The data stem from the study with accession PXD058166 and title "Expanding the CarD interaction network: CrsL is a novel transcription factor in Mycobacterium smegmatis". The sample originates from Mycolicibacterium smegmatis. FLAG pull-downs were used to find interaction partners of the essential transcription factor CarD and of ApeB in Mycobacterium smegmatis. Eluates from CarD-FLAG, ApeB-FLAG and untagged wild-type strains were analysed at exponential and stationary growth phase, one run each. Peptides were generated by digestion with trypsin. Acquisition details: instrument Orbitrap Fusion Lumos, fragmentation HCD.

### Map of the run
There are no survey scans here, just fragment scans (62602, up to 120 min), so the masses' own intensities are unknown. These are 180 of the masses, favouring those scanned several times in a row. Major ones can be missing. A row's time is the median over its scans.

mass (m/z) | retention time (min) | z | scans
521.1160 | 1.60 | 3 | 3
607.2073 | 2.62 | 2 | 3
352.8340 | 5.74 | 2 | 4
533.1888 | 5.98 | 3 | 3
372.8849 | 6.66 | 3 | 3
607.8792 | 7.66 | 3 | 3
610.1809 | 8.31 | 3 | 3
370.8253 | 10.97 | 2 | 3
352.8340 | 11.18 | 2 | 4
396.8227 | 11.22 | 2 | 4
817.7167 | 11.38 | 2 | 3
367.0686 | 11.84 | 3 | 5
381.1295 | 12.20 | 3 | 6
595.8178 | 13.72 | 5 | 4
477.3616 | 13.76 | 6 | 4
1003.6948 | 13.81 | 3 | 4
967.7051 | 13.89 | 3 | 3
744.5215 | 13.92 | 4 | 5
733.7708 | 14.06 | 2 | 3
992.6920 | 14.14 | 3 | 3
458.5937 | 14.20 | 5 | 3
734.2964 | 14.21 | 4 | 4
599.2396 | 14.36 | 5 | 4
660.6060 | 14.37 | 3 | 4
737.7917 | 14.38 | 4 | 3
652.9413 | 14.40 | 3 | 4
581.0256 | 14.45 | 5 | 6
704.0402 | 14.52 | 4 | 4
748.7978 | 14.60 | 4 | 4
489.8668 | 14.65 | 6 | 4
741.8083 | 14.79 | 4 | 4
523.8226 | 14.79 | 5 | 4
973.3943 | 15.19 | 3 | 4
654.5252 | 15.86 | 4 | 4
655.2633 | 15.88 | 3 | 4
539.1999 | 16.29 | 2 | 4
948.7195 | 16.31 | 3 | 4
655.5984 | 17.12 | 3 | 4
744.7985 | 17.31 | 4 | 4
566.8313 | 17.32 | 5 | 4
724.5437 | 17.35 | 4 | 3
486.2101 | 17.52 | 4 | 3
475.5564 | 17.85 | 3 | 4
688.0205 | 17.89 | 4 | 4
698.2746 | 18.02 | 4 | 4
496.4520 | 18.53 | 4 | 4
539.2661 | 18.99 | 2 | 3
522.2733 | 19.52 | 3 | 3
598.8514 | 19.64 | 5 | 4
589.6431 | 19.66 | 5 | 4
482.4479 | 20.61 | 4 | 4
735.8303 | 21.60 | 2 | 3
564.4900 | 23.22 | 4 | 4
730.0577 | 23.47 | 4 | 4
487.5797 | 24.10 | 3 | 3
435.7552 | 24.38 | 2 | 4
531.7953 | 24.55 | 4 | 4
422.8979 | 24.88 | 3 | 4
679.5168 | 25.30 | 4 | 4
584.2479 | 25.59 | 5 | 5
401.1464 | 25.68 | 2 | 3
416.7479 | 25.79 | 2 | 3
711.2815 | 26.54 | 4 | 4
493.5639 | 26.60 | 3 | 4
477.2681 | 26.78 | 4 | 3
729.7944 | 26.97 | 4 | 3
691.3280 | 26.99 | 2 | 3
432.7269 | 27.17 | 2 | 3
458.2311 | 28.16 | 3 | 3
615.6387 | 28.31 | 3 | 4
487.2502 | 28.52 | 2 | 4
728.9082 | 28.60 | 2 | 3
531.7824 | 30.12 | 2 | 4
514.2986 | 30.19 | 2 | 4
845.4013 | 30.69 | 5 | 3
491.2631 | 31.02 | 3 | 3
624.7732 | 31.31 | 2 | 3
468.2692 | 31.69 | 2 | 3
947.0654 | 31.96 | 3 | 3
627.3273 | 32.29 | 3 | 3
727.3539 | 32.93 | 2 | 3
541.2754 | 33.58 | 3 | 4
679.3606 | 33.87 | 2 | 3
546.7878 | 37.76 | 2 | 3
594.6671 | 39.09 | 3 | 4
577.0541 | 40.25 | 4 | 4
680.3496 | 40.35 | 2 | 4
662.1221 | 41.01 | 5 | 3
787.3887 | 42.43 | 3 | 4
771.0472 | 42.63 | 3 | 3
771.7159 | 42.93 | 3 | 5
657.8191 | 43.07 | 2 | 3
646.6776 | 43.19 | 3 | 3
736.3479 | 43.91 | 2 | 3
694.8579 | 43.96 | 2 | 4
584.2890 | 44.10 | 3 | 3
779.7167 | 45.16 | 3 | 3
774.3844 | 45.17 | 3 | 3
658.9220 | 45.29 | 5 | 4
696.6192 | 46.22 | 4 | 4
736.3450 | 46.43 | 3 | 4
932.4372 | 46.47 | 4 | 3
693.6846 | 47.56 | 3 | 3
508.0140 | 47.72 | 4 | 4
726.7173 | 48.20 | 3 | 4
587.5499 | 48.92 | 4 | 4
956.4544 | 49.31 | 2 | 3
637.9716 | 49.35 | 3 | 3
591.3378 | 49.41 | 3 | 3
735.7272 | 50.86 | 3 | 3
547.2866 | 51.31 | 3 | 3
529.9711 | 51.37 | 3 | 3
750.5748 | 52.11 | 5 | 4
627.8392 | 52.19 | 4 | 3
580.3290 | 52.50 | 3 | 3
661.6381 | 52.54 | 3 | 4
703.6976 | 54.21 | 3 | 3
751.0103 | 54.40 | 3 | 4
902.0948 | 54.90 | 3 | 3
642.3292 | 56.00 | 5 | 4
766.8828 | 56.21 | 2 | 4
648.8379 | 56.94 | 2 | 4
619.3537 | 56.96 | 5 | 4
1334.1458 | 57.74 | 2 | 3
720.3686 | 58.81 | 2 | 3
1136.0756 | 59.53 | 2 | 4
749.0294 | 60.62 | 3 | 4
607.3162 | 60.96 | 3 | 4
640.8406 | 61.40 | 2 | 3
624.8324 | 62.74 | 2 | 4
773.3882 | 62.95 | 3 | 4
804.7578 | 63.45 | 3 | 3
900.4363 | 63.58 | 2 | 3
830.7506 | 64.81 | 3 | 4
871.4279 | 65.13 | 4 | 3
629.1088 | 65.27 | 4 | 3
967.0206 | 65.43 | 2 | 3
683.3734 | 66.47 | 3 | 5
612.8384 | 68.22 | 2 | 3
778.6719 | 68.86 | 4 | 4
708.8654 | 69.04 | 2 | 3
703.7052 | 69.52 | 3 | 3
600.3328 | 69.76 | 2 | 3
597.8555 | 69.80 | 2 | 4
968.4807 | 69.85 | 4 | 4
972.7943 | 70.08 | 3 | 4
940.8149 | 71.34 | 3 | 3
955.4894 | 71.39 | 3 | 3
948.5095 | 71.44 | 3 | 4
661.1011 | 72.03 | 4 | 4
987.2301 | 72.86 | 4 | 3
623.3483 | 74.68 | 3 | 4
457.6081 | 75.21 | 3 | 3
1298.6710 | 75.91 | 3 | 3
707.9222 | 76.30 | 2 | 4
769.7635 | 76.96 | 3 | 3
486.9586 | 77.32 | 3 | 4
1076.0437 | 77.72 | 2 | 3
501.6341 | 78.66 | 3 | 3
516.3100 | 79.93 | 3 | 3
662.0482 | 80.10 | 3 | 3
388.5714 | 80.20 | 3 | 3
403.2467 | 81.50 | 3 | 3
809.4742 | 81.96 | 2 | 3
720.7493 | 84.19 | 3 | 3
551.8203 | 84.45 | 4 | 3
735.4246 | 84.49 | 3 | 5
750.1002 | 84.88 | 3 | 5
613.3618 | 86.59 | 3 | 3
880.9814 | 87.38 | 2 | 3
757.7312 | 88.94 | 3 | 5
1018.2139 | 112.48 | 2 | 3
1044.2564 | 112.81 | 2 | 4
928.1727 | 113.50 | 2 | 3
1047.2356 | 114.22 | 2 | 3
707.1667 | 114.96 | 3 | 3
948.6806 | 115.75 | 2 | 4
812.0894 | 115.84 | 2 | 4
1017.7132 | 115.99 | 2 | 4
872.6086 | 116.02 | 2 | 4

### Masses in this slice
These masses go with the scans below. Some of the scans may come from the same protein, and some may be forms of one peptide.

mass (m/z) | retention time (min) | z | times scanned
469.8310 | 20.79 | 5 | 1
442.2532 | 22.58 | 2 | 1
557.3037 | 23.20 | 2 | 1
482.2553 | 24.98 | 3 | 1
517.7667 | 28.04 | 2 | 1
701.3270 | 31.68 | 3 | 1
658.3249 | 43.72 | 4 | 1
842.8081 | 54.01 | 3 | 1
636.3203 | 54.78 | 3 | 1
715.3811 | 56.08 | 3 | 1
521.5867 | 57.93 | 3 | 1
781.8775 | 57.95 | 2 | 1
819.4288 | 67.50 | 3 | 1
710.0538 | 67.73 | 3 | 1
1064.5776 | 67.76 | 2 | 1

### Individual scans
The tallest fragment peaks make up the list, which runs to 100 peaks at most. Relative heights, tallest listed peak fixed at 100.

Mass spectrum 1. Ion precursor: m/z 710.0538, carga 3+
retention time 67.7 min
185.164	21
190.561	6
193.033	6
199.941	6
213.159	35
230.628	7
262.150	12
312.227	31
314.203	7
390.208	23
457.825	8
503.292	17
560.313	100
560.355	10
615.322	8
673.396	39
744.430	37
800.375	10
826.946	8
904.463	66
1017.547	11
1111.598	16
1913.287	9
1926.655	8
Matched peaks:
| m/z | ion |
|---|---|
| 262.150 | y2 |
| 390.208 | y3 |
| 503.292 | y4 |
| 560.313 | y5 |
| 673.396 | y6 |
| 744.430 | y7 |
| 904.463 | y8 |
| 1017.547 | y9 |
| 213.159 | b2 |
| 312.227 | b3 |
| 1111.598 | b11 |
| 185.164 | a2 |
Peptide candidates:
#1 IVVLSGDQLDALC(+57.02)ALGLQSR: confident, 99%
Protein: Periplasmic binding protein (MSMEG_1039, A0QR99)

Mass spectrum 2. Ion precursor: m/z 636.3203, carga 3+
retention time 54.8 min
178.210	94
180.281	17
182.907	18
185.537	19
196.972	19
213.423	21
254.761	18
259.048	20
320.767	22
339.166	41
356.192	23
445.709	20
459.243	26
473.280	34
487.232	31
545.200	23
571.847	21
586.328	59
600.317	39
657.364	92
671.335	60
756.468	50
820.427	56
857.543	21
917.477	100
Matched peaks:
| m/z | ion |
|---|---|
| 586.328 | y5 |
| 657.364 | y6 |
| 820.427 | y7 |
| 917.477 | y8 |
| 459.243 | y8^2 |
| 356.192 | b3 |
| 487.232 | b4 |
| 600.317 | b5 |
| 339.166 | b3-NH3 |
Peptide candidates:
#1 QVQMIFQDPYASLNPR: probable, 90%
Protein: Oligopeptide transport ATP-binding protein AppF (MSMEG_0639, A0QQ61)

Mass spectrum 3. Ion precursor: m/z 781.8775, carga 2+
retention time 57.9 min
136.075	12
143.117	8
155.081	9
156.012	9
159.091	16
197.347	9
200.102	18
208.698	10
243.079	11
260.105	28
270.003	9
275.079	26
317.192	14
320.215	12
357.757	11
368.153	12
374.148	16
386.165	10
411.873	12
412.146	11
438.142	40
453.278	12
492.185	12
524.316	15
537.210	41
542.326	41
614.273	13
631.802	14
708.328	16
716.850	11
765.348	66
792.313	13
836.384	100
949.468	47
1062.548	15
Matched peaks:
| m/z | ion |
|---|---|
| 317.192 | y3 |
| 708.328 | y6 |
| 765.348 | y7 |
| 836.384 | y8 |
| 949.468 | y9 |
| 1062.548 | y10 |
| 200.102 | b3 |
| 386.165 | b5 |
| 614.273 | b7 |
| 368.153 | b5-H2O |
Peptide candidates:
#1 AGAADDLIAGFEDAAR: confident, 99%
Protein: Periplasmic binding protein (MSMEG_1039, A0QR99)

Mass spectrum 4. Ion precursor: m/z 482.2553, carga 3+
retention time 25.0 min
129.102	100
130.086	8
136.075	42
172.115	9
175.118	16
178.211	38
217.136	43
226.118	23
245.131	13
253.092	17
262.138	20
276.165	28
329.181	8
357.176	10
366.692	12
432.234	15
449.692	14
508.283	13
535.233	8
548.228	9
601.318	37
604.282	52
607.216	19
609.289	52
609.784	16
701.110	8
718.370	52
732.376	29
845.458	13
Matched peaks:
| m/z | ion |
|---|---|
| 175.118 | y1 |
| 432.234 | y3 |
| 604.282 | y5 |
| 732.376 | y6 |
| 366.692 | y6^2 |
| 845.458 | y7 |
| 508.283 | y9^2 |
| 601.318 | y11^2 |
| 226.118 | b2-H2O |
| 357.176 | internal ADAV |
Peptide candidates:
#1 DKADAVLKGDAWR: confident, 99%
Protein: Periplasmic binding protein (MSMEG_1039, A0QR99)

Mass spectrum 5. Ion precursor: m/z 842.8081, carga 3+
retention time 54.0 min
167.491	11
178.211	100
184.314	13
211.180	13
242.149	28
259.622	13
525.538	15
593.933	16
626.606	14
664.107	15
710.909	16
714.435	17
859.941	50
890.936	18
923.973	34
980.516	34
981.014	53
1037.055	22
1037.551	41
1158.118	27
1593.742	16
Matched peaks:
| m/z | ion |
|---|---|
| 859.941 | y16^2 |
| 923.973 | y17^2 |
| 980.516 | y18^2 |
| 1037.055 | y19^2 |
| 981.014 | y18^2 M+1 |
| 1037.551 | y19^2 M+1 |
Peptide candidates:
#1 VILQLIQPTSGSVRFEGQELVGR: possible, 60%
#2 another sequence or form: possible, 40%
Protein: Oligopeptide transport ATP-binding protein AppF (MSMEG_0639, A0QQ61), if the peptide is right

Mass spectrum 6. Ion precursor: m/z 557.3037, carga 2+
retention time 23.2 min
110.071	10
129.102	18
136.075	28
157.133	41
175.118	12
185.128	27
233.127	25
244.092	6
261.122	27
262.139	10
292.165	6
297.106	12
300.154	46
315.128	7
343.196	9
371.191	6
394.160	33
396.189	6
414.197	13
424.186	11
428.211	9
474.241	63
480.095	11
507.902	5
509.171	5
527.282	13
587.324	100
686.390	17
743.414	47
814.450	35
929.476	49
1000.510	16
Matched peaks:
| m/z | ion |
|---|---|
| 175.118 | y1 |
| 474.241 | y4 |
| 587.324 | y5 |
| 686.390 | y6 |
| 743.414 | y7 |
| 814.450 | y8 |
| 929.476 | y9 |
| 1000.510 | y10 |
| 185.128 | b2 |
| 300.154 | b3 |
| 371.191 | b4 |
| 428.211 | b5 |
| 527.282 | b6 |
| 157.133 | a2 |
| 343.196 | a4 |
| 244.092 | internal DAG |
| 315.128 | internal ADAG |
Peptide candidates:
#1 IADAGVLGNQR: confident, 99%
Protein: Periplasmic binding protein (MSMEG_1039, A0QR99)

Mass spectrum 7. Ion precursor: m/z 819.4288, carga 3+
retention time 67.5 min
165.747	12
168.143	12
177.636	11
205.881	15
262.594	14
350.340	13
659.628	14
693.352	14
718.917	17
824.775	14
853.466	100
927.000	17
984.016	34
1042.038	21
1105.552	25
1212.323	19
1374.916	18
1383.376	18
Matched peaks:
| m/z | ion |
|---|---|
| 718.917 | y14^2 |
| 853.466 | y17^2 |
| 927.000 | y18^2 |
| 984.016 | y19^2 |
| 1105.552 | y22^2 |
| 1042.038 | b21^2 |
Peptide candidates:
#1 VFGADNFPGDVLAAVGLDRPAAQR: probable, 90%
Protein: Periplasmic binding protein (MSMEG_1039, A0QR99)

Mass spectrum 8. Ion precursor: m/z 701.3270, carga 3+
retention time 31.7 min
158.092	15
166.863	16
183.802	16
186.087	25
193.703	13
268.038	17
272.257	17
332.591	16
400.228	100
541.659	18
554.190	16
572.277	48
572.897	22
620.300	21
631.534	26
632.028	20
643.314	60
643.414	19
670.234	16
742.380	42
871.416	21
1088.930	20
Matched peaks:
| m/z | ion |
|---|---|
| 400.228 | y3 |
| 572.277 | y5 |
| 643.314 | y6 |
| 742.380 | y7 |
| 871.416 | y8 |
| 186.087 | b2 |
| 158.092 | a2 |
Peptide candidates:
#1 NATADGADIAETTEVAGDPQR: probable, 90%
Protein: Periplasmic binding protein (MSMEG_1039, A0QR99)

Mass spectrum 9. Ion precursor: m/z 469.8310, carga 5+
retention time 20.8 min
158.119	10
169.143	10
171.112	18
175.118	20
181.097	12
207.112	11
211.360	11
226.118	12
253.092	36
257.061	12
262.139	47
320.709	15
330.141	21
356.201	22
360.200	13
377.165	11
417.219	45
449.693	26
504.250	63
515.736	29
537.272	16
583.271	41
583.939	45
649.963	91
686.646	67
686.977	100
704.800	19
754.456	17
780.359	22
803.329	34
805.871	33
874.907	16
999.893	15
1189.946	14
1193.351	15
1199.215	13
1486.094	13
Matched peaks:
| m/z | ion |
|---|---|
| 175.118 | y1 |
| 360.200 | y3 |
| 417.219 | y4 |
| 504.250 | y5 |
| 780.359 | y7 |
| 805.871 | y13^2 |
| 583.271 | y14^3 |
| 649.963 | y16^3 |
| 330.141 | internal SGGQ |
Peptide candidates:
#1 VGLQAEHYNRYPHEFSGGQR: probable, 90%
Protein: Oligopeptide transport ATP-binding protein AppF (MSMEG_0639, A0QQ61)

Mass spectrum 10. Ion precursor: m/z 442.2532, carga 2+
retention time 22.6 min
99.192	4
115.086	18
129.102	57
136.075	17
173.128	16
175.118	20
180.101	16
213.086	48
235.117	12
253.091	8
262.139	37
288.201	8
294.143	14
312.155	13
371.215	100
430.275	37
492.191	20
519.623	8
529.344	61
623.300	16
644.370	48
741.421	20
Matched peaks:
| m/z | ion |
|---|---|
| 175.118 | y1 |
| 288.201 | y2 |
| 430.275 | y4 |
| 529.344 | y5 |
| 644.370 | y6 |
| 741.421 | y7 |
| 371.215 | y7^2 |
| 115.086 | a2 |
| 213.086 | internal PD |
| 312.155 | internal PDV |
Peptide candidates:
#1 AAPDVAAIR: confident, 99%
Protein: Periplasmic binding protein (MSMEG_1039, A0QR99)

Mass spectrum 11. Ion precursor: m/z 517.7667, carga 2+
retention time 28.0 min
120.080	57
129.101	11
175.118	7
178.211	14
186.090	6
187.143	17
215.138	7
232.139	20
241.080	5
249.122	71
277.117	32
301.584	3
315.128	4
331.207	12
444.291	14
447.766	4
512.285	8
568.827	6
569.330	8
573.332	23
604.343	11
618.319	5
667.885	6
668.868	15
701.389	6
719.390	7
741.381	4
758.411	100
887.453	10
Matched peaks:
| m/z | ion |
|---|---|
| 175.118 | y1 |
| 232.139 | y2 |
| 331.207 | y3 |
| 444.291 | y4 |
| 573.332 | y5 |
| 701.389 | y6 |
| 758.411 | y7 |
| 887.453 | y8 |
| 277.117 | b2 |
| 741.381 | y7-NH3 |
| 249.122 | a2 |
| 315.128 | internal EGQ |
| 120.080 | Imm-F |
Peptide candidates:
#1 FEGQELVGR: confident, 99%
Protein: Oligopeptide transport ATP-binding protein AppF (MSMEG_0639, A0QQ61)

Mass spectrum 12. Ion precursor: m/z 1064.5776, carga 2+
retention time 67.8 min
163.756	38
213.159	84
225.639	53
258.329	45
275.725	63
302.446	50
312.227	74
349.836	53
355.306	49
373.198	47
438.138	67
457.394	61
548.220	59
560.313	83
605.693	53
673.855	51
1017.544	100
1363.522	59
The same neutral mass as scan 1, at another charge and at about the same time. The peaks in common include that scan's b2, b3, y5 and y9.
Matched peaks:
| m/z | ion |
|---|---|
| 560.313 | y5 |
| 1017.544 | y9 |
| 213.159 | b2 |
| 312.227 | b3 |
Peptide candidates:
#1 IVVLSGDQLDALC(+57.02)ALGLQSR: possible, 60%
#2 another sequence or form: possible, 40%
Protein: Periplasmic binding protein (MSMEG_1039, A0QR99), if the peptide is right

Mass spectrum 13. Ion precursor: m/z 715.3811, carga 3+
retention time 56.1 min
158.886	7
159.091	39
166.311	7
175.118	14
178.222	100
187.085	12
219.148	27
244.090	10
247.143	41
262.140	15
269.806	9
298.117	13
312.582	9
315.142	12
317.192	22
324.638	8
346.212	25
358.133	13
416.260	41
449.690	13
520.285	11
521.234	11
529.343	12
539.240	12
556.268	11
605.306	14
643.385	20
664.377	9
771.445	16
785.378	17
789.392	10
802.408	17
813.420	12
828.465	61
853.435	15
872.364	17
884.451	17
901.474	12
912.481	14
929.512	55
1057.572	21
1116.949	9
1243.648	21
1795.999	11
Matched peaks:
| m/z | ion |
|---|---|
| 175.118 | y1 |
| 317.192 | y3 |
| 416.260 | y4 |
| 529.343 | y5 |
| 643.385 | y6 |
| 771.445 | y7 |
| 828.465 | y8 |
| 929.512 | y9 |
| 1057.572 | y10 |
| 1243.648 | y11 |
| 247.143 | b2 |
| 346.212 | b3 |
| 802.408 | b7 |
| 901.474 | b8 |
| 912.481 | y9-NH3 |
| 520.285 | y10-H2O^2 |
| 785.378 | b7-NH3 |
| 884.451 | b8-NH3 |
| 219.148 | a2 |
| 244.090 | internal NE |
| 315.142 | internal WQ |
| 358.133 | internal NNE |
| 159.091 | Imm-W |
Peptide candidates:
#1 VFVVNNEVWQTGQNIVAAR: confident, 99%
Protein: Periplasmic binding protein (MSMEG_1039, A0QR99)

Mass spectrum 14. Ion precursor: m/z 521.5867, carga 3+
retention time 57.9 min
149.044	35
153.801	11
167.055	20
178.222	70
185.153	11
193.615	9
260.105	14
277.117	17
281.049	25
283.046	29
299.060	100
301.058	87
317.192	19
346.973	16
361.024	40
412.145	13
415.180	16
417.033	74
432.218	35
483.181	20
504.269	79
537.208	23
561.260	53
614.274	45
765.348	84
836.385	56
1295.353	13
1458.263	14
The same neutral mass as scan 3, in a different charge state and at about the same time. Recurring here: scan 3's b7, y3, y7 and y8.
Matched peaks:
| m/z | ion |
|---|---|
| 317.192 | y3 |
| 432.218 | y4 |
| 561.260 | y5 |
| 765.348 | y7 |
| 836.385 | y8 |
| 614.274 | b7 |
| 483.181 | b6-H2O |
| 415.180 | internal ADDL |
Peptide candidates:
#1 AGAADDLIAGFEDAAR: probable, 90%
Protein: Periplasmic binding protein (MSMEG_1039, A0QR99)

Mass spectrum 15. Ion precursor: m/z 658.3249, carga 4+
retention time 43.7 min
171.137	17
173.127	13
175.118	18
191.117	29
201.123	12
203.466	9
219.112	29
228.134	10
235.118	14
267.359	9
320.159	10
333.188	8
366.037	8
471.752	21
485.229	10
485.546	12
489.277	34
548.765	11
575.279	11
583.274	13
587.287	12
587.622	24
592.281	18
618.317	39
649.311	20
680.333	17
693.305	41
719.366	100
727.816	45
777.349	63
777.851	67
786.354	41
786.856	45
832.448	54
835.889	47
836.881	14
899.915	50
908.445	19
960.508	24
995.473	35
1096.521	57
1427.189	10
Matched peaks:
| m/z | ion |
|---|---|
| 175.118 | y1 |
| 489.277 | y4 |
| 618.317 | y5 |
| 719.366 | y6 |
| 832.448 | y7 |
| 960.508 | y8 |
| 693.305 | b13^2 |
| 786.354 | b15^2 |
| 835.889 | b16^2 |
| 899.915 | b17^2 |
| 471.752 | y8-H2O^2 |
| 727.816 | b14-H2O^2 |
| 777.349 | b15-H2O^2 |
| 173.127 | internal TV-CO |
| 201.123 | internal TV |
| 228.134 | internal VQ |
| 777.851 | b15-H2O^2 M+1 |
| 786.856 | b15^2 M+1 |
Peptide candidates:
#1 KTGEDNDAAHFQASVVQLTENTVR: probable, 90%
Protein: Periplasmic binding protein (MSMEG_1039, A0QR99)
Apparently also in the isolation window: FATSDLNDLYR, charge 2, m/z 657.82; its peaks: b2 219.112, b3 320.159, y5 680.333, y7 908.445, y8 995.473, y9 1096.521

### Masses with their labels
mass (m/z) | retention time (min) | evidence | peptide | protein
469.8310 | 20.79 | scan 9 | VGLQAEHYNRYPHEFSGGQR | Oligopeptide transport ATP-binding protein AppF (A0QQ61)
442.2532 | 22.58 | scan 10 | AAPDVAAIR | Periplasmic binding protein (A0QR99)
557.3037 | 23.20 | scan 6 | IADAGVLGNQR | Periplasmic binding protein (A0QR99)
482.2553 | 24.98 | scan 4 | DKADAVLKGDAWR | Periplasmic binding protein (A0QR99)
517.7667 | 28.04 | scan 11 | FEGQELVGR | Oligopeptide transport ATP-binding protein AppF (A0QQ61)
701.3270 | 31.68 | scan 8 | NATADGADIAETTEVAGDPQR | Periplasmic binding protein (A0QR99)
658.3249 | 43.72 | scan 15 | KTGEDNDAAHFQASVVQLTENTVR | Periplasmic binding protein (A0QR99)
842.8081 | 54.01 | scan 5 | VILQLIQPTSGSVRFEGQELVGR (uncertain) | Oligopeptide transport ATP-binding protein AppF (A0QQ61), if the peptide is right
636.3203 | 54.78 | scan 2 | QVQMIFQDPYASLNPR | Oligopeptide transport ATP-binding protein AppF (A0QQ61)
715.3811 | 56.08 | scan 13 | VFVVNNEVWQTGQNIVAAR | Periplasmic binding protein (A0QR99)
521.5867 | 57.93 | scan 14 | AGAADDLIAGFEDAAR | Periplasmic binding protein (A0QR99)
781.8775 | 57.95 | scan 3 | AGAADDLIAGFEDAAR | Periplasmic binding protein (A0QR99)
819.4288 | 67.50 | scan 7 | VFGADNFPGDVLAAVGLDRPAAQR | Periplasmic binding protein (A0QR99)
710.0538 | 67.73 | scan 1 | IVVLSGDQLDALC(+57.02)ALGLQSR | Periplasmic binding protein (A0QR99)
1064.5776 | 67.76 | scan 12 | IVVLSGDQLDALC(+57.02)ALGLQSR (uncertain) | Periplasmic binding protein (A0QR99), if the peptide is right

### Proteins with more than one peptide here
- Scans 1, 3, 4, 6, 7, 8, 10, 13, 14 and 15: 9 peptides of Periplasmic binding protein (MSMEG_1039, A0QR99). These scans cover residues 43-53, 75-115, 146-154, 205-268, 303-315 and 325-343 of its 357 residues. Scan 12 may belong here too.
- Scans 2, 9 and 11: 3 peptides of Oligopeptide transport ATP-binding protein AppF (MSMEG_0639, A0QQ61). These scans cover residues 75-83, 94-109 and 142-161 of its 336 residues. Scan 5 may belong here too.